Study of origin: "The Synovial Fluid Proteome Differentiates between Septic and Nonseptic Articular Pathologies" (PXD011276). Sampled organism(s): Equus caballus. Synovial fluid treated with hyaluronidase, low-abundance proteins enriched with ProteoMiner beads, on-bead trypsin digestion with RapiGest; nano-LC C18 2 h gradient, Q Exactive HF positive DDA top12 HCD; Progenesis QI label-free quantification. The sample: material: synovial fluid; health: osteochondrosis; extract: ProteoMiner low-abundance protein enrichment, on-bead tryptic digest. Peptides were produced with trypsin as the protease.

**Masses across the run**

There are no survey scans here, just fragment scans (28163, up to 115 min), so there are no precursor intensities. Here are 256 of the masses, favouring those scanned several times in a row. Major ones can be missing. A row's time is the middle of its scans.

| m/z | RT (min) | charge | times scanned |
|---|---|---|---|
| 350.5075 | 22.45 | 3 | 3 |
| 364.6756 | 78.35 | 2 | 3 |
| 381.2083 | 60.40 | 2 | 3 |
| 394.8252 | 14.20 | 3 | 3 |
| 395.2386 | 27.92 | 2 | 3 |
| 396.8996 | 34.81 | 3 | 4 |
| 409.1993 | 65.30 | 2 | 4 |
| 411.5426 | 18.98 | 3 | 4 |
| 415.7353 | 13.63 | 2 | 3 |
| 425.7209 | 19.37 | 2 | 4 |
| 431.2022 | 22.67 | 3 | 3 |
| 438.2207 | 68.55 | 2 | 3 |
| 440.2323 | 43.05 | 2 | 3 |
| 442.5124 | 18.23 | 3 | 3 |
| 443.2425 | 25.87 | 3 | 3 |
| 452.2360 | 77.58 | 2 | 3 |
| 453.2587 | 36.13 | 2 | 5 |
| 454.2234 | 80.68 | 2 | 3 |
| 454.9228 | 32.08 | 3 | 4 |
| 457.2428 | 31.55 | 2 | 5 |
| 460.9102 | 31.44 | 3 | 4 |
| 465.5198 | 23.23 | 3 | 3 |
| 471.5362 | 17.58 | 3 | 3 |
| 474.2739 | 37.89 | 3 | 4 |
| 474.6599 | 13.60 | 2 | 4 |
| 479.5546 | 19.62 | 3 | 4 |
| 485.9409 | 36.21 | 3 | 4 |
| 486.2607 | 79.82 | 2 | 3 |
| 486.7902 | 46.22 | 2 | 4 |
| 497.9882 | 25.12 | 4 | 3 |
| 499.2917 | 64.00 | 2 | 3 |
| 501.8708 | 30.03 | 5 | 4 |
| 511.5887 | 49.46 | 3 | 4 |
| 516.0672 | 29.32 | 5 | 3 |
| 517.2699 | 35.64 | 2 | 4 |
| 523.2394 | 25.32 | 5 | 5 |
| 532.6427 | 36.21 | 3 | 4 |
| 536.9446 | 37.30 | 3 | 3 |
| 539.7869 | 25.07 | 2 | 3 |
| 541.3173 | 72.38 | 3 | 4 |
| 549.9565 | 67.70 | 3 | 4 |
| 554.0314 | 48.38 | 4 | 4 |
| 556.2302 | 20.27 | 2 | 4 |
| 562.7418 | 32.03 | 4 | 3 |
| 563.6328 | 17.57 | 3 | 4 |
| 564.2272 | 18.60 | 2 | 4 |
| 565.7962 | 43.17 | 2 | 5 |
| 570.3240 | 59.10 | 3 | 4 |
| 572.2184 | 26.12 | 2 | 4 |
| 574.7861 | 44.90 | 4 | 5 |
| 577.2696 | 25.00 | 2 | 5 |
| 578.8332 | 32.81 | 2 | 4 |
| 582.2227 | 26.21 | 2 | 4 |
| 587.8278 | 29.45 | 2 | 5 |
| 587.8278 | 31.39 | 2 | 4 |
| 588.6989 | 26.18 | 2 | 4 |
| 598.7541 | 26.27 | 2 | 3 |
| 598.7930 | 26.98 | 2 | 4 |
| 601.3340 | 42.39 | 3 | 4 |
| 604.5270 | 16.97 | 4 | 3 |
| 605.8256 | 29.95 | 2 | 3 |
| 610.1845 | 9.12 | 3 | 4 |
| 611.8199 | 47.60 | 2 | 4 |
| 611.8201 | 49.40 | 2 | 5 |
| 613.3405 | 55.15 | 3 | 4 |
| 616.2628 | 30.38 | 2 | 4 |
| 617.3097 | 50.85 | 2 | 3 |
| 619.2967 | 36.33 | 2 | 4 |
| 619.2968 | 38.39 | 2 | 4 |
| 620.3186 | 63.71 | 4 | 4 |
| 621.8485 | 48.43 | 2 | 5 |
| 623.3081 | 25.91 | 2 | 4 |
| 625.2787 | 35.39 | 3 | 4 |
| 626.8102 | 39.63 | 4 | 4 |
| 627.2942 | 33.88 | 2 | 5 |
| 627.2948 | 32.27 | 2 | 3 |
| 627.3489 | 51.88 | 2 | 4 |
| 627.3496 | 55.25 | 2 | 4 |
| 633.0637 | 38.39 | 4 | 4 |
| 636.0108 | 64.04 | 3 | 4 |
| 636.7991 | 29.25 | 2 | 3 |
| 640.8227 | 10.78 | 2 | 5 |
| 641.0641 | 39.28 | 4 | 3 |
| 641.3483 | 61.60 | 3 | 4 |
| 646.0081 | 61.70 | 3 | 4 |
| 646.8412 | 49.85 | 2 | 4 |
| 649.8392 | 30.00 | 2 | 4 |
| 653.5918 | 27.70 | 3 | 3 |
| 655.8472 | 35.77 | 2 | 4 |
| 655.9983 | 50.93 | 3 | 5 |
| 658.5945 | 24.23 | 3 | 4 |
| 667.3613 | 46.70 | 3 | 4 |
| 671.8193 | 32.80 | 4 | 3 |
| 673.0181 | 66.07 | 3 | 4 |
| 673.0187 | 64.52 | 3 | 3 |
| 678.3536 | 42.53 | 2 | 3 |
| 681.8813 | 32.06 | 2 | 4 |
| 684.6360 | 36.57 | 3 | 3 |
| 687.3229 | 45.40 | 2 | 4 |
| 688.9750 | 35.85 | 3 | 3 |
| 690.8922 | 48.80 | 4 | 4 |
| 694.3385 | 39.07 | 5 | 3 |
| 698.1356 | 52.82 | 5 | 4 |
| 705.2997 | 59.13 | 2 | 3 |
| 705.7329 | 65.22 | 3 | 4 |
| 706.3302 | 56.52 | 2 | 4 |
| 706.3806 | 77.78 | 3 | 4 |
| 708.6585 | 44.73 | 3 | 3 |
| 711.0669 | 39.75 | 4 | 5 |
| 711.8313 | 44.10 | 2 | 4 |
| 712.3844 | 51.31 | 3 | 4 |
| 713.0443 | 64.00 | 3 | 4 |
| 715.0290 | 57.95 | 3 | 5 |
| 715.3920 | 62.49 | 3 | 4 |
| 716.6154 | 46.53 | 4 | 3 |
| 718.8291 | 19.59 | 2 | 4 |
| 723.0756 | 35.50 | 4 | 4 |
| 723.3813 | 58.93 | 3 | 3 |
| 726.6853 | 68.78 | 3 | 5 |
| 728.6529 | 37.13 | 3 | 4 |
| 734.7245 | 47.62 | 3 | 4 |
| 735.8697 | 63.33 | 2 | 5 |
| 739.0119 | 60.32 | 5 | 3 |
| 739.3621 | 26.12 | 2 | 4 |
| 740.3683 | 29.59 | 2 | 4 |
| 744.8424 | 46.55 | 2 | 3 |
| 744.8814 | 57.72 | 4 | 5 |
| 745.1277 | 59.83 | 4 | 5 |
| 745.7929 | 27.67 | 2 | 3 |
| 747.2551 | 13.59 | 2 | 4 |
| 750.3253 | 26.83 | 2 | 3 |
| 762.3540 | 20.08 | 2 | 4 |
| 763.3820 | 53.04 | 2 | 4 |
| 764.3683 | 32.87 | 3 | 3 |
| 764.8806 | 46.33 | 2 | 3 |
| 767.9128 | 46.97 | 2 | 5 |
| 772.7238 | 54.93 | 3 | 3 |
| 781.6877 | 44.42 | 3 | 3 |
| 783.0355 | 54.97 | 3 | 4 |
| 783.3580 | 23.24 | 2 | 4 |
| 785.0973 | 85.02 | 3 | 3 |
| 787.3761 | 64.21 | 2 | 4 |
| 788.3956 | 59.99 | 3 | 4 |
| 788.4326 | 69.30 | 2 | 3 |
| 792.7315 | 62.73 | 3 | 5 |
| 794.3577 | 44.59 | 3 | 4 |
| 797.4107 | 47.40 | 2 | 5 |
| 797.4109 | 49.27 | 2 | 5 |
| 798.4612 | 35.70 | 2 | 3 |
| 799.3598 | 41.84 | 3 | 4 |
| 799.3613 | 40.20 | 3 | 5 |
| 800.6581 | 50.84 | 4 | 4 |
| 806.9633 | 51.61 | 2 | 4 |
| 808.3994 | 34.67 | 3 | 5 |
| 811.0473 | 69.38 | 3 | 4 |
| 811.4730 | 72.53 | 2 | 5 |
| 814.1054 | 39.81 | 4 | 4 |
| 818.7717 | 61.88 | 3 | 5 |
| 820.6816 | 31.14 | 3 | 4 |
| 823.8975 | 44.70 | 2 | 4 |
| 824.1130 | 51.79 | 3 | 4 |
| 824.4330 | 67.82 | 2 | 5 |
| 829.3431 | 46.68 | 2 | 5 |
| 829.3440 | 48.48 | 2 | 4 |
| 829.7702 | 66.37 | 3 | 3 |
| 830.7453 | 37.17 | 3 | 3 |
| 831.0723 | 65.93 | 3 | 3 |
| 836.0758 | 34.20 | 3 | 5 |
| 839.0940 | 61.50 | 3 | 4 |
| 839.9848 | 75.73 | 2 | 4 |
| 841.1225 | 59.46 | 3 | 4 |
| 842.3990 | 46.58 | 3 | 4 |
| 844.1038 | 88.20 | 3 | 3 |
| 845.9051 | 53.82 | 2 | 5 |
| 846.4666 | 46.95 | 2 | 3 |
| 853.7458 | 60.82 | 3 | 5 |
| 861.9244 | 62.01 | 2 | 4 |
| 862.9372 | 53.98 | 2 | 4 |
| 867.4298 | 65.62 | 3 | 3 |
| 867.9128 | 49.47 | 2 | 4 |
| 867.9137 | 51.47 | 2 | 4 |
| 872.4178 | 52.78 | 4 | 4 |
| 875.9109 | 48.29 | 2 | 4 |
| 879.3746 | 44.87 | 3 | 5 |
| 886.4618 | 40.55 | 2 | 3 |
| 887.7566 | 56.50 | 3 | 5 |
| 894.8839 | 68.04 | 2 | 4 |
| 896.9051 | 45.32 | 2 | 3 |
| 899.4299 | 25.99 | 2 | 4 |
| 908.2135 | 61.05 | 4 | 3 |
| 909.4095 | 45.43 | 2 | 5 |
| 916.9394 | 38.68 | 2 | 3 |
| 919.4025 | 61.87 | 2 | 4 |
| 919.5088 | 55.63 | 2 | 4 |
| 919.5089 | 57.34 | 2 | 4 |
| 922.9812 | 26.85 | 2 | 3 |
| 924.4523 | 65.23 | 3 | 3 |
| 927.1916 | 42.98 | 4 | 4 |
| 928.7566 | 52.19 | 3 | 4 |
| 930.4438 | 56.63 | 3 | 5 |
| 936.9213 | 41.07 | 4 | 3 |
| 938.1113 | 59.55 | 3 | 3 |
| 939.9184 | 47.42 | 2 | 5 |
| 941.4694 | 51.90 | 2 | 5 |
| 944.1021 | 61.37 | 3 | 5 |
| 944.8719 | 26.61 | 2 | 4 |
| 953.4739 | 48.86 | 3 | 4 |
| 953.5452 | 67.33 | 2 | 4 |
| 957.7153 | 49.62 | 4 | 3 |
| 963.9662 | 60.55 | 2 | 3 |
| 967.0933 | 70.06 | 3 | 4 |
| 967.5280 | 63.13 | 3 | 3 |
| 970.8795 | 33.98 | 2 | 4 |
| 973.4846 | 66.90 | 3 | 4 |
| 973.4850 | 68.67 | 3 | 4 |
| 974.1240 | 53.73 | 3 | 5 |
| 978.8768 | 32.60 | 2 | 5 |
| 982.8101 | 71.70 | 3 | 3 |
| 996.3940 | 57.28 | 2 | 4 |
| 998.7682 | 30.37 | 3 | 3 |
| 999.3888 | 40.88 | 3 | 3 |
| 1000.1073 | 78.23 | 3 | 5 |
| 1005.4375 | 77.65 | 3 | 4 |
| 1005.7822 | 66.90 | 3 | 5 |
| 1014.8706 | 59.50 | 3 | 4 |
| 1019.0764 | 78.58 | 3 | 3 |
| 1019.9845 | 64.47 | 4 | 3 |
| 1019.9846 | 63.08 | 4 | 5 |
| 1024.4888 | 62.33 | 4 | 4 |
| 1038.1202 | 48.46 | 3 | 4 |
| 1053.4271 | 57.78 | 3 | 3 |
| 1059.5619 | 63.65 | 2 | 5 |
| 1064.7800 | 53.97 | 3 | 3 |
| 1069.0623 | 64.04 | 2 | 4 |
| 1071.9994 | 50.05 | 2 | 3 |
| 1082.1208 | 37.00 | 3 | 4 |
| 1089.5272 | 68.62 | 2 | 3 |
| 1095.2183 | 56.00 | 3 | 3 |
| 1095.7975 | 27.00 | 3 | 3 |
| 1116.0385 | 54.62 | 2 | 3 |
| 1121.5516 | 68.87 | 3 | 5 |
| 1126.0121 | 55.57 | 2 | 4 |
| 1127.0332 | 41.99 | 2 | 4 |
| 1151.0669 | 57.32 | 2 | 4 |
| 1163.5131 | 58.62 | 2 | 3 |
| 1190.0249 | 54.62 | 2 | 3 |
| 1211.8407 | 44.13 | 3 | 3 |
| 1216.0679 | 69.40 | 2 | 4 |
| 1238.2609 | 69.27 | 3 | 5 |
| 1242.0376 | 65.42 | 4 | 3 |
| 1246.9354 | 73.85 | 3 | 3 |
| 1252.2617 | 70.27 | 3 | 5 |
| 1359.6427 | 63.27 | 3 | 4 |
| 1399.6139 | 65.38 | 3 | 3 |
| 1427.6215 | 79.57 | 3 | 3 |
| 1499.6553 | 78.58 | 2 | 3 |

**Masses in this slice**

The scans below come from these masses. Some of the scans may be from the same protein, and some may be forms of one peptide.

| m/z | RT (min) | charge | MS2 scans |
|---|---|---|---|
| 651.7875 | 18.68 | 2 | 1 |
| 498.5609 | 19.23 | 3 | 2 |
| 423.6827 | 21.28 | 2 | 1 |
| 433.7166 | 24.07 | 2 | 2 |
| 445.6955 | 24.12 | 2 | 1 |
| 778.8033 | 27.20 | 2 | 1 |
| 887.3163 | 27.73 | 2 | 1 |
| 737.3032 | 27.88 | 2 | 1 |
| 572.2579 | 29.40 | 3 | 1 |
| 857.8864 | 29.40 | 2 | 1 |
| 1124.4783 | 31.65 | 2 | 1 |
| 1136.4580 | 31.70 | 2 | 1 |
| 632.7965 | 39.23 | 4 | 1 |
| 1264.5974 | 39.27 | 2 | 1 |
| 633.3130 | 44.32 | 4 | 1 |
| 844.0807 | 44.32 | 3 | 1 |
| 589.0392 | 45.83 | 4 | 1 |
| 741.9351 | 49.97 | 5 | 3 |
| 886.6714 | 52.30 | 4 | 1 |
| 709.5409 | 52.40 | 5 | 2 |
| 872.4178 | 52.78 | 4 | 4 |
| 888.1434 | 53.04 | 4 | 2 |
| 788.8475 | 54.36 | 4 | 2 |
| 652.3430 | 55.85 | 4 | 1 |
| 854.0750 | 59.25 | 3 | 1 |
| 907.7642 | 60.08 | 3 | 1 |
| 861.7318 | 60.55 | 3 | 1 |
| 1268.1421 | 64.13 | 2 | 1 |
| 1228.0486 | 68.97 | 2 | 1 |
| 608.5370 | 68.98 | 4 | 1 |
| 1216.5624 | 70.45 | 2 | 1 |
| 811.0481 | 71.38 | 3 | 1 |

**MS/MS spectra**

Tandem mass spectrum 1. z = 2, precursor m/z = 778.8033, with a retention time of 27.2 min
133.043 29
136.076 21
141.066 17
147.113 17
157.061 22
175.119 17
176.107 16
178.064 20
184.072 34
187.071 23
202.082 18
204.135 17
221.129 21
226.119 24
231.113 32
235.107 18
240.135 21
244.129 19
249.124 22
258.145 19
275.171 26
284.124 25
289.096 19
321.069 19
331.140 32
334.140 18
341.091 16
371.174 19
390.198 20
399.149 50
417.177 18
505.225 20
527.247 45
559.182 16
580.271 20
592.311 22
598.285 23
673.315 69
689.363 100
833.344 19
Annotated peaks: C(cam) immonium 133.043, b2 187.071, y3-NH3 258.145, y3 275.171, int. PAD 284.124, b3 334.140, y4 390.198, int. PADD 399.149, y8^2+ 417.177, y5 505.225, int. PADDK 527.247, int. PADDKA 598.285, y7 673.315, y8 833.344
Candidates:
- ADFTEC[Carbamidomethyl]C[Carbamidomethyl]PADDKAG: very high, 99%
Source protein: a variant or close relative of Albumin (ALB, P35747)

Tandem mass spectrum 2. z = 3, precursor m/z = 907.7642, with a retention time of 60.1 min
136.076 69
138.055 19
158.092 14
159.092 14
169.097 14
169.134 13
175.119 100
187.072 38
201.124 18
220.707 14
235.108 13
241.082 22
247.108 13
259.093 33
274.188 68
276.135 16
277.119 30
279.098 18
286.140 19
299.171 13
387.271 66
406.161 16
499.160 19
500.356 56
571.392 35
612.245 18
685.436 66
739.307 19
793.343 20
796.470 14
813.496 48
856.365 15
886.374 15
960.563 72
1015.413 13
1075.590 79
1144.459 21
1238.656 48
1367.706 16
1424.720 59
Annotated peaks: Y immonium 136.076, y1-NH3 158.092, y1 175.119, int. GE 187.072, int. EE-H2O 241.082, int. EE 259.093, y2 274.188, int. FQ 276.135, int. FE 277.119, int. YD 279.098, int. EVG 286.140, int. NAL 299.171, y3 387.271, int. FEE 406.161, y4 500.356, y5 571.392, y6 685.436, b5 793.343, y7-NH3 796.470, y7 813.496, y8 960.563, y9 1075.590, y10 1238.656, y11 1367.706, y12 1424.720
Candidates:
- K[Hex]NC[Carbamidomethyl]DLFEEVGEYDFQNALIVR: high, 90%
Source protein: Albumin (ALB, P35747)

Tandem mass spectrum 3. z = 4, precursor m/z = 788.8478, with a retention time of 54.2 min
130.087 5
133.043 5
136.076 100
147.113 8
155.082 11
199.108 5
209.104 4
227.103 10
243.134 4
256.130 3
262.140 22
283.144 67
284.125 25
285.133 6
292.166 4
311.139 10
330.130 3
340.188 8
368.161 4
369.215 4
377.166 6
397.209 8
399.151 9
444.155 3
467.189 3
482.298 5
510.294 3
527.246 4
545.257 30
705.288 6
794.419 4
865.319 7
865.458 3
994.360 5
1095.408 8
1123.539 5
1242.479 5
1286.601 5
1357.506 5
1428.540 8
Annotated peaks: y1-NH3 130.087, C(cam) immonium 133.043, Y immonium 136.076, y1 147.113, int. GP 155.082, int. PE-CO 199.108, int. HA 209.104, int. PE 227.103, int. EL 243.134, y2 262.140, a2 283.144, int. GPE 284.125, int. FH 285.133, int. YK 292.166, b2 311.139, int. AEE 330.130, int. PEL 340.188, b3 368.161, y3 377.166, int. GPEL 397.209, int. PADD 399.151, int. C[Carbamidomethyl]PAD 444.155, int. HAEE 467.189, y5-H2O 527.246, y5 545.257, y6 705.288, y7 865.319, y8 994.360, y9 1095.408, y10 1242.479, y11 1357.506, y12 1428.540
Candidates:
- FYGPELLFHAEEYKADFTEC[Carbamidomethyl]C[Carbamidomethyl]PADDK: very high, 99%
Source protein: Albumin (ALB, P35747)

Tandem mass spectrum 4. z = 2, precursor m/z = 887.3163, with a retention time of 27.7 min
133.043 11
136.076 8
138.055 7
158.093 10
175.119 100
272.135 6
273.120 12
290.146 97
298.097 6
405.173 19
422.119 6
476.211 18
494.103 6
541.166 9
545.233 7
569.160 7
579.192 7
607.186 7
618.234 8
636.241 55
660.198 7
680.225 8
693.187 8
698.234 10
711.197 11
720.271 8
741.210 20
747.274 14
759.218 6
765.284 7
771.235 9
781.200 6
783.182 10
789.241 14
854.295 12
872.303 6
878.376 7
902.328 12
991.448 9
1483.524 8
Annotated peaks: C(cam) immonium 133.043, y1-NH3 158.093, y1 175.119, y2-H2O 272.135, y2-NH3 273.120, y2 290.146, int. C[Carbamidomethyl]H 298.097, y3 405.173, a3 422.119, y4 476.211, b4-H2O 569.160, y5-H2O 618.234, y5 636.241, b6-H2O 741.210, b6 759.218, y6-H2O 771.235, y6 789.241, b7-H2O 854.295, b7 872.303, y7 902.328
Candidates:
- EC[Carbamidomethyl]C[Carbamidomethyl]HGDLLEC[Carbamidomethyl]ADDR and an aluminium ion in place of three protons (+23.958 Da), position not fixed by the fragments: high, 90%
Source protein: Albumin (ALB, P35747)

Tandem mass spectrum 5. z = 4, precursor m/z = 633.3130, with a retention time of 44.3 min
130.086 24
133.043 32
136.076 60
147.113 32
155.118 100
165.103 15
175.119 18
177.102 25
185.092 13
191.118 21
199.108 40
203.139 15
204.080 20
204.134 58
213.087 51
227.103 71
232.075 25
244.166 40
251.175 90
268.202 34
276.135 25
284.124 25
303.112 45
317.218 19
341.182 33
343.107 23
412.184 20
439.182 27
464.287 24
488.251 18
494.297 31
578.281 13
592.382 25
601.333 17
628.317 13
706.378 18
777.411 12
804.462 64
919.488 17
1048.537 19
Annotated peaks: y1-NH3 130.086, C(cam) immonium 133.043, y1 147.113, y2 204.134, b2-NH3 251.175, b2 268.202, int. PDA 284.124, int. C[Carbamidomethyl]AA 303.112, y3 317.218, int. PDK 341.182, int. PDAQ 412.184, int. PEPD 439.182, y4 464.287, int. PDKF 488.251, b4 494.297, y5 592.382, int. PDKFL 601.333, b6 706.378, b7 777.411, y7 804.462, y8 919.488, y9 1048.537
Candidates:
- [Delta:H(2)C(2)]-LKPEPDAQC[Carbamidomethyl]AAFQEDPDKFLGK: high, 85%
- another sequence or form: very low, 15%
Source protein: Albumin (ALB, P35747)

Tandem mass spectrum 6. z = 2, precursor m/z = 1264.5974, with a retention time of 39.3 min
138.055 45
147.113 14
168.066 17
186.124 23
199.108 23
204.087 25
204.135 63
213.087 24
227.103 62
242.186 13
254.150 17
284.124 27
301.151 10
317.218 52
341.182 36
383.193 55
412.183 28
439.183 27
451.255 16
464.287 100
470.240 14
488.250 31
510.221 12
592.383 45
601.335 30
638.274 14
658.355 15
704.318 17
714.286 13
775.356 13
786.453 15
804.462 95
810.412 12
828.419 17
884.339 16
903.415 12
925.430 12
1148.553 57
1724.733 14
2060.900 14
Annotated peaks: -
Candidates: no peptide assigned

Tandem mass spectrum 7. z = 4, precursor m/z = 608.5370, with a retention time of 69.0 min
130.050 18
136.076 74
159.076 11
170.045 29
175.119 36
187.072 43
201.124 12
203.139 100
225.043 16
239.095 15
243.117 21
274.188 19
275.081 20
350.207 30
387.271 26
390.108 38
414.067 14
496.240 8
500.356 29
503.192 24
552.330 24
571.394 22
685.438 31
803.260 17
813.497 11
Relative to scan 2, this peptide measures about 290.15 Da lighter. The peaks in common include that scan's y1, y2, y3, y4, y5, y6 and y7. Moved by the same mass: scan 2's b5 to 503.192 (b4 here).
Annotated peaks: Y immonium 136.076, int. GE-CO 159.076, y1 175.119, int. GE 187.072, y2 274.188, b2 275.081, y3 387.271, b3 390.108, y4 500.356, b4 503.192, y5 571.394, y6 685.438, y7 813.497
Candidates:
- NC[Carbamidomethyl]DLFEEVGEYDFQNALIVR: very high, 99%
Source protein: Albumin (ALB, P35747)

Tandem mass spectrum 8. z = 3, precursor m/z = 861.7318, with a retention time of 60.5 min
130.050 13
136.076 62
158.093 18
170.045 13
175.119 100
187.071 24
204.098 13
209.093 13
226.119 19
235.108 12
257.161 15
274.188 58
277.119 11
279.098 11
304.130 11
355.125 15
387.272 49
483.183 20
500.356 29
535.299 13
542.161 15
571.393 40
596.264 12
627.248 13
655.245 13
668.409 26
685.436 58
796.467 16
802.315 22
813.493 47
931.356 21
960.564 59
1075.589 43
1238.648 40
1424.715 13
Relative to scan 2, the neutral mass is about 138.10 Da lighter. Recurring here: scan 2's y4, y5, y6, y7, y8, y9, y10 and y12. Moved by the same mass: scan 2's b5 to 655.245.
Annotated peaks: Y immonium 136.076, y1-NH3 158.093, y1 175.119, int. GE 187.071, b2-NH3 226.119, y2-NH3 257.161, y2 274.188, int. FE 277.119, int. YD 279.098, y3 387.272, y4 500.356, b4 542.161, y5 571.393, a5 627.248, b5 655.245, y6-NH3 668.409, y6 685.436, y7-NH3 796.467, b6 802.315, y7 813.493, b7 931.356, y8 960.564, y9 1075.589, y10 1238.648, y12 1424.715
Candidates:
- KNC[Carbamidomethyl]DLFEEVGEYDFQNALIVR + an aluminium ion in place of three protons (+23.958 Da) (site open): high, 90%
Source protein: Albumin (ALB, P35747)

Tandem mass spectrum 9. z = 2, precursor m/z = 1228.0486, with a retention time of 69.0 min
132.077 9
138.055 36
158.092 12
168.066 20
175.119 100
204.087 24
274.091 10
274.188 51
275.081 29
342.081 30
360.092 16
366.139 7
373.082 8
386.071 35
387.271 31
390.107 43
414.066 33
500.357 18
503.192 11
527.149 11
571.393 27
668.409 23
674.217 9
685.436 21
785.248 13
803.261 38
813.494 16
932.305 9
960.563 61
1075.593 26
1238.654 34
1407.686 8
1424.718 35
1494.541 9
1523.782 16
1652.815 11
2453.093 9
Against scan 7, the neutral mass is about 23.96 Da heavier. The peaks in common include scan 7's b2, y1, y2, y3, y4, y5, y6 and y7. Moved by the same mass: that scan's b3 to 414.066, b4 to 527.149.
Annotated peaks: y1-NH3 158.092, y1 175.119, y2 274.188, b2 275.081, a3 386.071, y3 387.271, b3 414.066, y4 500.357, b4 527.149, y5 571.393, y6-NH3 668.409, b5 674.217, y6 685.436, b6-H2O 785.248, b6 803.261, y7 813.494, b7 932.305, y8 960.563, y9 1075.593, y10 1238.654, y12-NH3 1407.686, y12 1424.718, y13 1523.782, y14 1652.815
Candidates:
- NC[Carbamidomethyl]DLFEEVGEYDFQNALIVR with an aluminium ion in place of three protons (+23.958 Da) (unlocalised): high, 90%
Source protein: Albumin (ALB, P35747)

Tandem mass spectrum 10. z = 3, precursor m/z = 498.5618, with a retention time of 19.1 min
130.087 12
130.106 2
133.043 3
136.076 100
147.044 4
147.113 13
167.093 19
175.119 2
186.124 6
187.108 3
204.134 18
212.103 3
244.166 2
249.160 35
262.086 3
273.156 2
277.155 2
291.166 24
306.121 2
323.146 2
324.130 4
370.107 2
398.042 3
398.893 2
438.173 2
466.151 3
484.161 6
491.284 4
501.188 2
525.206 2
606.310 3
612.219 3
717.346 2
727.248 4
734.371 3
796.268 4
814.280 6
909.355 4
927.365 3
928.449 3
Annotated peaks: y1-NH3 130.087, C(cam) immonium 133.043, Y immonium 136.076, y1 147.113, y2-H2O 186.124, y2-NH3 187.108, y2 204.134, a2 249.160, y3-H2O 273.156, b2 277.155, y3 291.166, int. EH[Carbamidomethyl]-H2O 306.121, int. H[Carbamidomethyl]Q 323.146, int. EH[Carbamidomethyl] 324.130, int. H[Carbamidomethyl]QD 438.173, int. C[Carbamidomethyl]EH[Carbamidomethyl]-H2O 466.151, int. C[Carbamidomethyl]EH[Carbamidomethyl] 484.161, y5 491.284, int. H[Carbamidomethyl]QDS 525.206, y6 606.310, int. C[Carbamidomethyl]EH[Carbamidomethyl]Q 612.219, y7-NH3 717.346, y7 734.371, y8 928.449
Candidates:
- YIC[Carbamidomethyl]EH[Carbamidomethyl]QDSISGK: high, 85%
- another sequence or form: very low, 15%
Source protein: Albumin (ALB, P35747)

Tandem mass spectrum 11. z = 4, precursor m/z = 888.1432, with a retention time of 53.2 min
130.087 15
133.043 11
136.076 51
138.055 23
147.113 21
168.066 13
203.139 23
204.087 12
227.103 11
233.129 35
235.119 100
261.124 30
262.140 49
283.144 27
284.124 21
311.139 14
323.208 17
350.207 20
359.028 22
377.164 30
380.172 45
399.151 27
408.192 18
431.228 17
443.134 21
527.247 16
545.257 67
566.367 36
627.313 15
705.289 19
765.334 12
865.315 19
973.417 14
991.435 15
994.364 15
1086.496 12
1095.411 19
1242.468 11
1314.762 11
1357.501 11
Relative to scan 3, this peptide measures about 397.18 Da heavier. The peaks in common include that scan's y2, y3, y6, y7, y8, y9, y10 and y11. Moved by the same mass: scan 3's b3 to 765.334 (b6 here).
Annotated peaks: y1-NH3 130.087, C(cam) immonium 133.043, Y immonium 136.076, y1 147.113, int. PE 227.103, int. PY-CO 233.129, b2 235.119, int. PY 261.124, y2 262.140, int. YF-CO 283.144, int. GPE 284.124, int. YF 311.139, y3 377.164, b3-H2O 380.172, int. PADD 399.151, int. PYF 408.192, b4-H2O 527.247, b4 545.257, y6 705.289, b6 765.334, y7 865.315, b8-H2O 973.417, b8 991.435, y8 994.364, b9-H2O 1086.496, y9 1095.411, y10 1242.468, y11 1357.501
Candidates:
- HPYFYGPELLFHAEEYKADFTEC[Carbamidomethyl]C[Carbamidomethyl]PADDK: high, 90%
Source protein: Albumin (ALB, P35747)

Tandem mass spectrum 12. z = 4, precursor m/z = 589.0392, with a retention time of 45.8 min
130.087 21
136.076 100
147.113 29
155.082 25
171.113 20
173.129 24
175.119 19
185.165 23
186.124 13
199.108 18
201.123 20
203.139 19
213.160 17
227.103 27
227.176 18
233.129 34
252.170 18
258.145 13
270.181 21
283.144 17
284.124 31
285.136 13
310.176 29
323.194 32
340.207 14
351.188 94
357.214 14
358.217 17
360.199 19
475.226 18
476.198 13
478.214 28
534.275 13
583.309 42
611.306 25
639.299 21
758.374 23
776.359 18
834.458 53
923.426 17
Annotated peaks: y1-NH3 130.087, Y immonium 136.076, y1 147.113, int. GPE 284.124, y2 310.176, a2 323.194, b2 351.188, a4 583.309, b4 611.306, y5 639.299, b5 758.374, y6 776.359, y7 923.426
Candidates:
- [Carbamidomethyl]-RHPYFYGPELLFHAEEYK: very low, 30%
- RH[Carbamidomethyl]PYFYGPELLFHAEEYK: very low, 10%
- another sequence or form: low, 60%
These differ only in where the modification sits.
Source protein: Albumin (ALB, P35747), if the peptide is right

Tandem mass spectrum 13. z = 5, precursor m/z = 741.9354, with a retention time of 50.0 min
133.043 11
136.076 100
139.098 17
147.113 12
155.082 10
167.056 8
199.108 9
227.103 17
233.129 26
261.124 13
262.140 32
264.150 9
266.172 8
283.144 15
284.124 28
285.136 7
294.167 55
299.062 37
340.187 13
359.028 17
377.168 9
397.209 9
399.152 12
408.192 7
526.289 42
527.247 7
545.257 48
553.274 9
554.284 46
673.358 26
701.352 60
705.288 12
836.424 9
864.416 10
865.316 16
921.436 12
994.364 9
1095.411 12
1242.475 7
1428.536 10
Relative to scan 11, the neutral mass is about 156.10 Da heavier. Recurring here: scan 11's y1, y2, y3, y6, y7, y8, y9 and y10. Moved by the same mass: scan 11's b4 to 701.352 (b5 here), b6 to 921.436 (b7 here).
Annotated peaks: C(cam) immonium 133.043, Y immonium 136.076, y1 147.113, int. GP 155.082, int. PE-CO 199.108, int. PE 227.103, int. PY-CO 233.129, int. PY 261.124, y2 262.140, a2 266.172, int. GPE 284.124, int. FH 285.136, b2 294.167, int. PEL 340.187, y3 377.168, int. GPEL 397.209, int. PADD 399.152, int. PYF 408.192, a4 526.289, y5-H2O 527.247, y5 545.257, b4 554.284, a5 673.358, b5 701.352, y6 705.288, a6 836.424, b6 864.416, y7 865.316, b7 921.436, y8 994.364, y9 1095.411, y10 1242.475, y12 1428.536
Candidates:
- RHPYFYGPELLFHAEEYKADFTEC[Carbamidomethyl]C[Carbamidomethyl]PADDK: very high, 99%
Source protein: Albumin (ALB, P35747)

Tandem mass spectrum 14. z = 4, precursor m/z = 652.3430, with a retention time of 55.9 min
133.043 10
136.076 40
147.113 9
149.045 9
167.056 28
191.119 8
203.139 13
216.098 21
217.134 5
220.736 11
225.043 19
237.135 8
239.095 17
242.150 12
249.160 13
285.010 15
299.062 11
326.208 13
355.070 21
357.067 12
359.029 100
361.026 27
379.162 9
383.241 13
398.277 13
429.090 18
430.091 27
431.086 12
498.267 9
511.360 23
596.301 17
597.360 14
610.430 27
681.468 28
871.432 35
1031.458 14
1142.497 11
Annotated peaks: C(cam) immonium 133.043, Y immonium 136.076, y1 147.113, int. SQY 379.162, y3 383.241, b4 398.277, y4 498.267, b5 511.360, b6 610.430, b7 681.468, y7 871.432, y8 1031.458, y9-NH3 1142.497
Candidates:
- KGLVLVAFSQYLQQC[Carbamidomethyl]PFEDHVK: high, 90%
Source protein: Albumin (ALB, P35747)

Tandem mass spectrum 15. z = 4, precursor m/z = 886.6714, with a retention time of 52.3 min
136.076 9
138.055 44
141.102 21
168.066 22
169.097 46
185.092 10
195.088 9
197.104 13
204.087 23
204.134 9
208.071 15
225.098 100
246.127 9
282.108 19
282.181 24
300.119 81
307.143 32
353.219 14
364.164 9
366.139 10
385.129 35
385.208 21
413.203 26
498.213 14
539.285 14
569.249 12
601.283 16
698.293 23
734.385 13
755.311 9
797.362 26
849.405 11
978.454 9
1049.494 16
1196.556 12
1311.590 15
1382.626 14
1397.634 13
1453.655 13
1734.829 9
Annotated peaks: int. PA-CO 141.102, int. PA 169.097, int. PS 185.092, a2 197.104, y1 204.134, b2 225.098, int. PSD-H2O 282.108, int. LPA 282.181, int. PSD 300.119, int. PALA 353.219, y2 364.164, b3 385.129, int. DLPS 413.203, b4 498.213, int. PALAAD 539.285, b5 569.249, b6 698.293, y5 734.385, b7 797.362, y6 849.405, y7 978.454, y8 1049.494, y9 1196.556, y10 1311.590, y11 1382.626, b12 1397.634, y12 1453.655, y15 1734.829
Candidates:
- SHC[Carbamidomethyl]IAEVKEDDLPSDLPALAADFAEDKEIC[Carbamidomethyl]K[Carbamidomethyl]: very low, 30%
- SHC[Carbamidomethyl]IAEVKEDDLPSDLPALAADFAEDK[Carbamidomethyl]EIC[Carbamidomethyl]K: very low, 25%
- SHC[Carbamidomethyl]IAEVKEDDLPSDLPALAADFAEDKE[Carbamidomethyl]IC[Carbamidomethyl]K: very low, 20%
- another sequence or form: very low, 25%
These differ only in where the modification sits.
Source protein: Albumin (ALB, P35747), if the peptide is right

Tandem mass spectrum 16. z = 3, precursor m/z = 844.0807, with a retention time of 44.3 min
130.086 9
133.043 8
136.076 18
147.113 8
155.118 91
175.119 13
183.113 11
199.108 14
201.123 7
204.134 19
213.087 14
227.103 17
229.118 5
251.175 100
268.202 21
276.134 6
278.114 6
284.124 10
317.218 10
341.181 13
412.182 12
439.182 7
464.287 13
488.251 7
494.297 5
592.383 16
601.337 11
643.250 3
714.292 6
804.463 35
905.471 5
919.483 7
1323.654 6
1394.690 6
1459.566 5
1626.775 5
The same neutral mass as scan 5, at another charge and at about the same time. Recurring here: scan 5's b4, y1, y2, y3, y4, y5, y7 and y8.
Annotated peaks: y1-NH3 130.086, C(cam) immonium 133.043, y1 147.113, int. PE-CO 199.108, y2 204.134, int. PD 213.087, int. PE 227.103, b2-NH3 251.175, b2 268.202, int. FQ 276.134, int. PDA 284.124, y3 317.218, int. PDK 341.181, int. PDAQ 412.182, int. PEPD 439.182, y4 464.287, int. PDKF 488.251, b4 494.297, y5 592.383, int. PDKFL 601.337, int. PDAQC[Carbamidomethyl]A 643.250, y7 804.463, b8 905.471, y8 919.483, y11 1323.654, y12 1394.690
Candidates:
- [Delta:H(2)C(2)]-LKPEPDAQC[Carbamidomethyl]AAFQEDPDKFLGK: high, 85%
- another sequence or form: very low, 15%
Source protein: Albumin (ALB, P35747)

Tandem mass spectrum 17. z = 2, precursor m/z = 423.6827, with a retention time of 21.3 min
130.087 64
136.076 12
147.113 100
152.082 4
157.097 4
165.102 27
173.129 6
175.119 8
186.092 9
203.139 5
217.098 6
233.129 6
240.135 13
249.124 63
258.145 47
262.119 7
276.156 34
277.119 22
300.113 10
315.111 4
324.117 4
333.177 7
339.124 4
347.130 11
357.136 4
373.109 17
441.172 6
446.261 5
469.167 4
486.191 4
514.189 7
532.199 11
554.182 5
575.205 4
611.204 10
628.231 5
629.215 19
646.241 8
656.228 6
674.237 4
Annotated peaks: y1-NH3 130.087, y1 147.113, y2-H2O 258.145, b2 262.119, y2 276.156, y3 333.177, a3 373.109, y4 446.261, a4 486.191, b4 514.189, b5-NH3 554.182
Candidates:
- FNDLGEK plus an aluminium ion in place of three protons (+23.958 Da), site not determined: high, 90%
Source protein: Albumin (ALB, P35747)

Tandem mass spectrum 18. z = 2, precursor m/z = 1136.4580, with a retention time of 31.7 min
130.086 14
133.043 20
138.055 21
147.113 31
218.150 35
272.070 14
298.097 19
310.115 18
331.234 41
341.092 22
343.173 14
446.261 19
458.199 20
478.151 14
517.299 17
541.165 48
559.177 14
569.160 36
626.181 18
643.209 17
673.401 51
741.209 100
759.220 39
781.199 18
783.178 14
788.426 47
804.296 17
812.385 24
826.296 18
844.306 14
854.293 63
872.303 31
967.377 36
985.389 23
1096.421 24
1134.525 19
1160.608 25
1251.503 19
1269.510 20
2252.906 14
Relative to scan 4, this peptide measures about 498.28 Da heavier. The peaks in common include that scan's b6 and b7. Moved by the same mass: scan 4's y1 to 673.401 (y6 here), y2 to 788.426 (y7 here).
Annotated peaks: y1-NH3 130.086, C(cam) immonium 133.043, y1 147.113, y2 218.150, b2-H2O 272.070, int. C[Carbamidomethyl]H 298.097, int. HGD 310.115, y3 331.234, int. DRA 343.173, y4 446.261, int. DRAD 458.199, y5 517.299, b4-H2O 569.160, b5-H2O 626.181, y6 673.401, b6-H2O 741.209, b6 759.220, y7 788.426, a7 844.306, b7-H2O 854.293, b7 872.303, b8-H2O 967.377, b8 985.389, b9-H2O 1096.421, y11-H2O 1269.510
Candidates:
- EC[Carbamidomethyl]C[Carbamidomethyl]HGDLLEC[Carbamidomethyl]ADDRADLAK plus an aluminium ion in place of three protons (+23.958 Da), site not determined: high, 90%
Source protein: Albumin (ALB, P35747)

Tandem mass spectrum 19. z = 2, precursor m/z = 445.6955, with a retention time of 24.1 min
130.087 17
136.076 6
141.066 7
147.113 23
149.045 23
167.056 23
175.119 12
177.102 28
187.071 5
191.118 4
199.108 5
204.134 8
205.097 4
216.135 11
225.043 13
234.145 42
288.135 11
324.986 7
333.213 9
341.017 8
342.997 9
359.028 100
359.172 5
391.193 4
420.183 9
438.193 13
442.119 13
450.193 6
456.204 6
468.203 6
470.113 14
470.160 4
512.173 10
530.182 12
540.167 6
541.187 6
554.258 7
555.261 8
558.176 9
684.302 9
Annotated peaks: y1-NH3 130.087, y1 147.113, b2 187.071, y2-H2O 216.135, y2 234.145, y3 333.213, y4-H2O 468.203, a5 530.182, b5-H2O 540.167, b5 558.176
Candidates:
- ADFAEVSK plus an aluminium ion in place of three protons (+23.958 Da), site not determined: high, 90%
Source protein: Albumin (ALB, P35747)

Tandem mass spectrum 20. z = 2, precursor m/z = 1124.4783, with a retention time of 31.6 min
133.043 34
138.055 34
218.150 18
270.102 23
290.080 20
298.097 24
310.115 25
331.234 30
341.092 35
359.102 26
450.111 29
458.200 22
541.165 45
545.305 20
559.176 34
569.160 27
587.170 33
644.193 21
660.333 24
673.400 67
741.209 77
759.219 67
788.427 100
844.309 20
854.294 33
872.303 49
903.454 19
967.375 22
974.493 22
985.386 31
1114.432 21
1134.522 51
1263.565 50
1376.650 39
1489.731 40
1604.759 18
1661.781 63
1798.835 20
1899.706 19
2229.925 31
Relative to scan 18, this peptide measures about 23.96 Da lighter. Recurring here: scan 18's b6, b7, b8, y2, y3, y6 and y7.
Annotated peaks: C(cam) immonium 133.043, y2 218.150, int. C[Carbamidomethyl]H-CO 270.102, b2 290.080, int. C[Carbamidomethyl]H 298.097, int. HGD 310.115, y3 331.234, b3 450.111, int. ADDR 458.200, a4 559.176, b4-H2O 569.160, b4 587.170, b5 644.193, y6 673.400, b6-H2O 741.209, b6 759.219, y7 788.427, a7 844.309, b7-H2O 854.294, b7 872.303, y8 903.454, b8-H2O 967.375, y9 974.493, b8 985.386, b9 1114.432, y10 1134.522, y11 1263.565, y12 1376.650, y13 1489.731, y14 1604.759, y15 1661.781, y16 1798.835, b16-H2O 1899.706
Candidates:
- EC[Carbamidomethyl]C[Carbamidomethyl]HGDLLEC[Carbamidomethyl]ADDRADLAK: very high, 99%
Source protein: Albumin (ALB, P35747)

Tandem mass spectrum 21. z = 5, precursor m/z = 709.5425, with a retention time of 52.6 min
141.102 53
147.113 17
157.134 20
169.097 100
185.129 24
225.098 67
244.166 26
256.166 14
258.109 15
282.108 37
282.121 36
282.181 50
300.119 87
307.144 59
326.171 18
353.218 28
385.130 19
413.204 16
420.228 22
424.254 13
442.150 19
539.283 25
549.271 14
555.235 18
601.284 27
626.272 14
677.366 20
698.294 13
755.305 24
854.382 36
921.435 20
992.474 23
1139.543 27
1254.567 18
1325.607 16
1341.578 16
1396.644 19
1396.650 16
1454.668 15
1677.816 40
Annotated peaks: -
Candidates: none found

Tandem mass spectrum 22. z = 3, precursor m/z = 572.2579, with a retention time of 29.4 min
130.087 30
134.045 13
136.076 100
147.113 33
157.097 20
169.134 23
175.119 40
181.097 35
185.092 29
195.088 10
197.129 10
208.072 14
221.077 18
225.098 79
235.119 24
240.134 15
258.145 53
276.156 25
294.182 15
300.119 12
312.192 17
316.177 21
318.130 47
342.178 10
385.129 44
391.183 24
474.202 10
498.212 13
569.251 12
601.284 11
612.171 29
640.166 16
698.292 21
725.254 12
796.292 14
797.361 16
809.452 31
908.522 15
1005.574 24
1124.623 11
Annotated peaks: y1 134.045, y2 221.077, b2 225.098, y3-H2O 300.119, y3 318.130, b3 385.129, int. C[Carbamidomethyl]IAE 474.202, b4 498.212, b5 569.251, b6 698.292, b7 797.361
Candidates:
- SHC[Carbamidomethyl]IAEVKEDDLPSD: very high, 99%
Source protein: Albumin (ALB, P35747)

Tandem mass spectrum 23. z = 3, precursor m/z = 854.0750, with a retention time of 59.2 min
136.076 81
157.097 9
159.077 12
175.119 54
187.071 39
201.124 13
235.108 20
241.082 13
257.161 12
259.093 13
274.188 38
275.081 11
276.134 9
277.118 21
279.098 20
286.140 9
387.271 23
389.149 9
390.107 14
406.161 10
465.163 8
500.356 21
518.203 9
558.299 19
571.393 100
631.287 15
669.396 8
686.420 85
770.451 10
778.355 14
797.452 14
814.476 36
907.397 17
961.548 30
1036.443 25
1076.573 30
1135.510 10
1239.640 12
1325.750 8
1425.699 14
Relative to scan 8, the neutral mass is about 22.97 Da lighter. Recurring here: that scan's y1, y2, y3, y4 and y5.
Annotated peaks: Y immonium 136.076, int. VG 157.097, int. GE-CO 159.077, y1 175.119, int. GE 187.071, int. EE-H2O 241.082, y2-NH3 257.161, int. EE 259.093, y2 274.188, int. NC[Carbamidomethyl] 275.081, int. FQ 276.134, int. FE 277.118, int. YD 279.098, int. EVG 286.140, y3 387.271, int. C[Carbamidomethyl]DL 389.149, int. NC[Carbamidomethyl]D 390.107, int. FEE 406.161, int. GEYD 465.163, y4 500.356, b4 518.203, y5 571.393, b5 631.287, y6-NH3 669.396, y6 686.420, b6 778.355, y7-NH3 797.452, y7 814.476, b7 907.397, y8 961.548, b8 1036.443, y9 1076.573, b9 1135.510, y10 1239.640, y12 1425.699
Candidates:
- KNC[Carbamidomethyl]DLFEEVGEYDFQN[Deamidated]ALIVR: very high, 99%
Source protein: Albumin (ALB, P35747)

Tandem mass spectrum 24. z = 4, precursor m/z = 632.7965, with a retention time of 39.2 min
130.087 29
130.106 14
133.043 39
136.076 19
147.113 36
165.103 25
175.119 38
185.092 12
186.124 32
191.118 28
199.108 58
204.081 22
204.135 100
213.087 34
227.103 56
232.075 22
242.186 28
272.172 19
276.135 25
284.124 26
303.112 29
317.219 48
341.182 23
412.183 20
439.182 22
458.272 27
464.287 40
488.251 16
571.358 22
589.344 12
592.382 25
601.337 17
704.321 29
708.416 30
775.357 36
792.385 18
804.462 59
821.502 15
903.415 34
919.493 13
Compared with scan 16, the neutral mass is about 2.06 Da lighter. Recurring here: that scan's y1, y2, y3, y4, y5, y7 and y8. Moved by the same mass: scan 16's b8 to 903.415.
Annotated peaks: y1-NH3 130.087, C(cam) immonium 133.043, y1 147.113, y2-H2O 186.124, y2 204.135, b2 242.186, int. PDA 284.124, int. C[Carbamidomethyl]AA 303.112, y3 317.219, int. PDK 341.182, int. PDAQ 412.183, y4 464.287, int. PDKF 488.251, y5 592.382, int. PDKFL 601.337, b6 704.321, b7 775.357, y7 804.462, b8 903.415, y8 919.493
Candidates:
- LKPEPDAQC[Carbamidomethyl]AAFQEDPDKFLGK plus an aluminium ion in place of three protons (+23.958 Da), site not determined: high, 90%
Source protein: Albumin (ALB, P35747)

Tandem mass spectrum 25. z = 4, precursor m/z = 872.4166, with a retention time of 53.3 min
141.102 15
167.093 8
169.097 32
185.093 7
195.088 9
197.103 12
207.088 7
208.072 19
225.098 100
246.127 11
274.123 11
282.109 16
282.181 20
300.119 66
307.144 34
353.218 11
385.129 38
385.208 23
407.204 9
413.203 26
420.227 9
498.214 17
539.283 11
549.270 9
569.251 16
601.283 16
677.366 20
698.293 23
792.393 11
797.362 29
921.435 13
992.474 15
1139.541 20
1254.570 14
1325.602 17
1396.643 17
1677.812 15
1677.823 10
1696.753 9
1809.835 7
Compared with scan 22, this peptide measures about 1771.89 Da heavier. Recurring here: that scan's b2, b3, b4, b5, b6 and b7.
Annotated peaks: int. PA-CO 141.102, int. PA 169.097, int. PS 185.093, a2 197.103, b2-H2O 207.088, b2 225.098, int. C[Carbamidomethyl]I-CO 246.127, int. C[Carbamidomethyl]I 274.123, int. PSD-H2O 282.109, int. LPA 282.181, int. PSD 300.119, y2 307.144, int. PALA 353.218, b3 385.129, int. DLPS 413.203, y3 420.227, b4 498.214, int. PALAAD 539.283, y4 549.270, b5 569.251, y5 677.366, b6 698.293, y6 792.393, b7 797.362, y7 921.435, y8 992.474, y9 1139.541, y10 1254.570, y11 1325.602, y12 1396.643, y15 1677.812, b15 1696.753, b16 1809.835
Candidates:
- SHC[Carbamidomethyl]IAEVKEDDLPSDLPALAADFAEDKEIC[Carbamidomethyl]K: very high, 99%
Source protein: Albumin (ALB, P35747)

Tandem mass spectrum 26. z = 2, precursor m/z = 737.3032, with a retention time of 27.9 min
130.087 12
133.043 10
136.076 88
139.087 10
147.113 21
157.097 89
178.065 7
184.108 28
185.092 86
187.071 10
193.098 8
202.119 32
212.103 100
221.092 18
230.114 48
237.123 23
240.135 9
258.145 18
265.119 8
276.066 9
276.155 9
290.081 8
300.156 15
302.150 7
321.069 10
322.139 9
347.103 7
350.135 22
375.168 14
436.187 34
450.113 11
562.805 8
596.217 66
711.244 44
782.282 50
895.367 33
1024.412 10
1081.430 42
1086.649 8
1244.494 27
Annotated peaks: y1-NH3 130.087, C(cam) immonium 133.043, Y immonium 136.076, y1 147.113, int. GE 187.071, int. YG-CO 193.098, a2 202.119, b2-H2O 212.103, int. YG 221.092, b2 230.114, int. TY-CO 237.123, y2-H2O 258.145, int. TY 265.119, int. DC[Carbamidomethyl] 276.066, y2 276.155, int. C[Carbamidomethyl]E 290.081, int. GEL 300.156, int. C[Carbamidomethyl]C[Carbamidomethyl] 321.069, int. TYG 322.139, int. ADC[Carbamidomethyl] 347.103, int. YGE 350.135, b3-H2O 375.168, y3 436.187, int. C[Carbamidomethyl]C[Carbamidomethyl]E 450.113, y4 596.217, y5 711.244, y6 782.282, y7 895.367, y8 1024.412, y9 1081.430, y10 1244.494
Candidates:
- [Carbamidomethyl]-ATYGELADC[Carbamidomethyl]C[Carbamidomethyl]EK: moderate, 70%
- another sequence or form: very low, 30%
Source protein: Albumin (ALB, P35747), if the peptide is right

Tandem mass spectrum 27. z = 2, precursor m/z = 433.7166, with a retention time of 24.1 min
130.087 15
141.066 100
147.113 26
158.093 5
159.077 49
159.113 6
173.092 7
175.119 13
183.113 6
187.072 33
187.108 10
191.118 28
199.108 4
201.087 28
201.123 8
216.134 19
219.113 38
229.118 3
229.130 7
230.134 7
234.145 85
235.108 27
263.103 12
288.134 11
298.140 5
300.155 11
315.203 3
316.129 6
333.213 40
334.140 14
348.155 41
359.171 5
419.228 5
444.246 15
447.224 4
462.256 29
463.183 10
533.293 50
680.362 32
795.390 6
Against scan 19, this peptide measures about 23.96 Da lighter. Shared peaks include scan 19's b2, y1, y2 and y3.
Annotated peaks: y1-NH3 130.087, y1 147.113, a2 159.077, int. VS-CO 159.113, int. AE-CO 173.092, b2 187.072, int. VS 187.108, int. FA-CO 191.118, int. AE 201.087, int. EV-CO 201.123, y2-H2O 216.134, int. FA 219.113, int. EV 229.118, y2 234.145, int. DF-CO 235.108, int. DF 263.103, int. AEV 300.155, y3-H2O 315.203, b3-H2O 316.129, y3 333.213, b3 334.140, int. FAE 348.155, y4-H2O 444.246, int. FAEV 447.224, y4 462.256, int. DFAE 463.183, y5 533.293, y6 680.362, y7 795.390
Candidates:
- ADFAEVSK: very high, 99%
Source protein: Albumin (ALB, P35747)

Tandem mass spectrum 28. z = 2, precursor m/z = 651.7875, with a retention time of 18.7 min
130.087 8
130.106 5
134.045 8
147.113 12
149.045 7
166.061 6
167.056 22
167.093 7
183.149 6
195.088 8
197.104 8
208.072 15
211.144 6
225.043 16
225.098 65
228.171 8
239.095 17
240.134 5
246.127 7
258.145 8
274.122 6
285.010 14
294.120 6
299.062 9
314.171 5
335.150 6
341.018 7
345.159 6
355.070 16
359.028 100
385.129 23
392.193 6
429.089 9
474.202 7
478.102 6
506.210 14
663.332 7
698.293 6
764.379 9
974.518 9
Relative to scan 22, the neutral mass is about 412.19 Da lighter. Recurring here: that scan's b2, b3, b6 and y1.
Annotated peaks: y1 134.045, a2 197.104, b2 225.098, int. IAE 314.171, int. C[Carbamidomethyl]IA 345.159, b3 385.129, int. C[Carbamidomethyl]IAE 474.202, y4 506.210, b6 698.293
Candidates:
- SHC[Carbamidomethyl]IAEVKEDD: very high, 99%
Source protein: Albumin (ALB, P35747)

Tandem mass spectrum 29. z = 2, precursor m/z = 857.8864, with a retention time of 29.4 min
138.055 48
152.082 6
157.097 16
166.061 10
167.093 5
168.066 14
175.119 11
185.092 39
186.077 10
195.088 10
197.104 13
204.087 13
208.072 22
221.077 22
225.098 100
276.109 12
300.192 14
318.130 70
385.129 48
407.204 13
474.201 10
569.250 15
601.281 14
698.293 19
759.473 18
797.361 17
The same neutral mass as scan 22, at another charge and at about the same time. Shared peaks include that scan's b2, b3, b5, b6, b7, y2 and y3.
Annotated peaks: int. PS-CO 157.097, int. PS 185.092, a2 197.104, y2 221.077, b2 225.098, y3 318.130, b3 385.129, int. C[Carbamidomethyl]IAE 474.201, b5 569.250, b6 698.293, b7 797.361
Candidates:
- SHC[Carbamidomethyl]IAEVKEDDLPSD: very high, 99%
Source protein: Albumin (ALB, P35747)

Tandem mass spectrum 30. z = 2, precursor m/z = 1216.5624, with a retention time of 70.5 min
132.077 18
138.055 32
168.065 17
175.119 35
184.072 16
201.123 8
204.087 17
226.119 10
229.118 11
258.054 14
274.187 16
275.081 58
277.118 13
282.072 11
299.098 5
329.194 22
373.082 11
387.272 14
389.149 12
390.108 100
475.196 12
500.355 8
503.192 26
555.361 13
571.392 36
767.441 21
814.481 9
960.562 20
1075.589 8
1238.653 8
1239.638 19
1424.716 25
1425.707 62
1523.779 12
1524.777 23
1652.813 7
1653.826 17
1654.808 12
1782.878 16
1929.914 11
Annotated peaks: y1 175.119, int. DL-CO 201.123, int. DL 229.118, b2-NH3 258.054, y2 274.187, b2 275.081, int. FE 277.118, b3-NH3 373.082, y3 387.272, int. C[Carbamidomethyl]DL 389.149, b3 390.108, a4 475.196, y4 500.355, b4 503.192, y5 571.392, y7 814.481, y10 1239.638, y12 1425.707, y13 1524.777, y14 1653.826, y16 1929.914
Candidates:
- NC[Carbamidomethyl]DLFEEVGEYDFQN[Deamidated]ALIVR: low, 40%
- another sequence or form: low, 60%
Source protein: Albumin (ALB, P35747), if the peptide is right

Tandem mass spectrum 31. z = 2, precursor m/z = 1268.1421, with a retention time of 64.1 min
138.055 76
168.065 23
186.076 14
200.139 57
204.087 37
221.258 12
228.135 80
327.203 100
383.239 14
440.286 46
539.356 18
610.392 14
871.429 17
Annotated peaks: a2 200.139, b2 228.135, b3 327.203, y3 383.239, b4 440.286, b5 539.356, b6 610.392, y7 871.429
Candidates:
- [Carbamidomethyl]-GLVLVAFSQYLQQC[Carbamidomethyl]PFEDHVK: low, 40%
- another sequence or form: low, 60%
Source protein: Albumin (ALB, P35747), if the peptide is right

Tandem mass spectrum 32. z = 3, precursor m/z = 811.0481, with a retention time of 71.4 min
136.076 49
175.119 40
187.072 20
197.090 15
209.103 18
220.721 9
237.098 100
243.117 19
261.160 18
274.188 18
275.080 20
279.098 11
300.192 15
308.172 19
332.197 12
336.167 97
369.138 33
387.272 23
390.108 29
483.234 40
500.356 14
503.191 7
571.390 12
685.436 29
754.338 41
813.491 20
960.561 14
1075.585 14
The same neutral mass as scan 7, in a different charge state, but 2 min later. Recurring here: that scan's b4, y1, y2, y3, y4, y5, y6 and y7.
Annotated peaks: Y immonium 136.076, y1 175.119, y2 274.188, b2 275.080, y3 387.272, b3 390.108, y4 500.356, b4 503.191, y5 571.390, y6 685.436, y7 813.491, y8 960.561, y9 1075.585
Candidates:
- NC[Carbamidomethyl]DLFEEVGEYDFQNALIVR: very high, 99%
Source protein: Albumin (ALB, P35747)

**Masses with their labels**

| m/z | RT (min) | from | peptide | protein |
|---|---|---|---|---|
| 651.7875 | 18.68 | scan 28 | SHC[Carbamidomethyl]IAEVKEDD | ALB |
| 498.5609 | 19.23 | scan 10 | YIC[Carbamidomethyl]EH[Carbamidomethyl]QDSISGK | ALB |
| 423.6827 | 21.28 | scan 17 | FNDLGEK with an aluminium ion in place of three protons (+23.958 Da) (unlocalised) | ALB |
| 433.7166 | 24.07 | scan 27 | ADFAEVSK | ALB |
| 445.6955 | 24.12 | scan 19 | ADFAEVSK, carrying an aluminium ion in place of three protons (+23.958 Da) at an undetermined site | ALB |
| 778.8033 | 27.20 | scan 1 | ADFTEC[Carbamidomethyl]C[Carbamidomethyl]PADDKAG | a variant or close relative of ALB |
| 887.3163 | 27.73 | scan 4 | EC[Carbamidomethyl]C[Carbamidomethyl]HGDLLEC[Carbamidomethyl]ADDR with an aluminium ion in place of three protons (+23.958 Da) (unlocalised) | ALB |
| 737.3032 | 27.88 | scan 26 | [Carbamidomethyl]-ATYGELADC[Carbamidomethyl]C[Carbamidomethyl]EK (uncertain) | ALB, if the peptide is right |
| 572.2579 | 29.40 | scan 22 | SHC[Carbamidomethyl]IAEVKEDDLPSD | ALB |
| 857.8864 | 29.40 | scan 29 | SHC[Carbamidomethyl]IAEVKEDDLPSD | ALB |
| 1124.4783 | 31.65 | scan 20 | EC[Carbamidomethyl]C[Carbamidomethyl]HGDLLEC[Carbamidomethyl]ADDRADLAK | ALB |
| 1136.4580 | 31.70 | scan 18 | EC[Carbamidomethyl]C[Carbamidomethyl]HGDLLEC[Carbamidomethyl]ADDRADLAK and an aluminium ion in place of three protons (+23.958 Da), position not fixed by the fragments | ALB |
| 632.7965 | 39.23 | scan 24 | LKPEPDAQC[Carbamidomethyl]AAFQEDPDKFLGK plus an aluminium ion in place of three protons (+23.958 Da), site not determined | ALB |
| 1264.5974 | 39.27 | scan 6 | no label | - |
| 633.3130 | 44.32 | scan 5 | [Delta:H(2)C(2)]-LKPEPDAQC[Carbamidomethyl]AAFQEDPDKFLGK | ALB |
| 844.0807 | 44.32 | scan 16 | [Delta:H(2)C(2)]-LKPEPDAQC[Carbamidomethyl]AAFQEDPDKFLGK | ALB |
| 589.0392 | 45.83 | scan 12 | [Carbamidomethyl]-RHPYFYGPELLFHAEEYK (only a guess) | ALB, if the peptide is right |
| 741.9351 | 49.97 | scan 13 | RHPYFYGPELLFHAEEYKADFTEC[Carbamidomethyl]C[Carbamidomethyl]PADDK | ALB |
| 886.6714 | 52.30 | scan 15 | SHC[Carbamidomethyl]IAEVKEDDLPSDLPALAADFAEDKEIC[Carbamidomethyl]K[Carbamidomethyl] (only a guess) | ALB, if the peptide is right |
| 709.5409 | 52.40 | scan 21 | no label | - |
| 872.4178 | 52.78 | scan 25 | SHC[Carbamidomethyl]IAEVKEDDLPSDLPALAADFAEDKEIC[Carbamidomethyl]K | ALB |
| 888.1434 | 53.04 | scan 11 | HPYFYGPELLFHAEEYKADFTEC[Carbamidomethyl]C[Carbamidomethyl]PADDK | ALB |
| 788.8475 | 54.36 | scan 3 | FYGPELLFHAEEYKADFTEC[Carbamidomethyl]C[Carbamidomethyl]PADDK | ALB |
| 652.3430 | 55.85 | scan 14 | KGLVLVAFSQYLQQC[Carbamidomethyl]PFEDHVK | ALB |
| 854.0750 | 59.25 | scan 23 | KNC[Carbamidomethyl]DLFEEVGEYDFQN[Deamidated]ALIVR | ALB |
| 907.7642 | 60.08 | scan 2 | K[Hex]NC[Carbamidomethyl]DLFEEVGEYDFQNALIVR | ALB |
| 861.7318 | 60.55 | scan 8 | KNC[Carbamidomethyl]DLFEEVGEYDFQNALIVR plus an aluminium ion in place of three protons (+23.958 Da), site not determined | ALB |
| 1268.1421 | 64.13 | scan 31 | [Carbamidomethyl]-GLVLVAFSQYLQQC[Carbamidomethyl]PFEDHVK (only a guess) | ALB, if the peptide is right |
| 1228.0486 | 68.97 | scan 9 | NC[Carbamidomethyl]DLFEEVGEYDFQNALIVR and an aluminium ion in place of three protons (+23.958 Da), position not fixed by the fragments | ALB |
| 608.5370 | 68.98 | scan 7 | NC[Carbamidomethyl]DLFEEVGEYDFQNALIVR | ALB |
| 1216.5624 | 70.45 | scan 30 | NC[Carbamidomethyl]DLFEEVGEYDFQN[Deamidated]ALIVR (only a guess) | ALB, if the peptide is right |
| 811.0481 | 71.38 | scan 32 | NC[Carbamidomethyl]DLFEEVGEYDFQNALIVR | ALB |

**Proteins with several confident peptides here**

- Scans 1, 2, 3, 4, 5, 7, 8, 9, 10, 11, 13, 14, 16, 17, 18, 19, 20, 22, 23, 24, 25, 27, 28, 29 and 32: 16 peptides of Albumin (ALB, P35747) or of its close relatives. Scans 12, 15, 26, 30 and 31 may belong here too.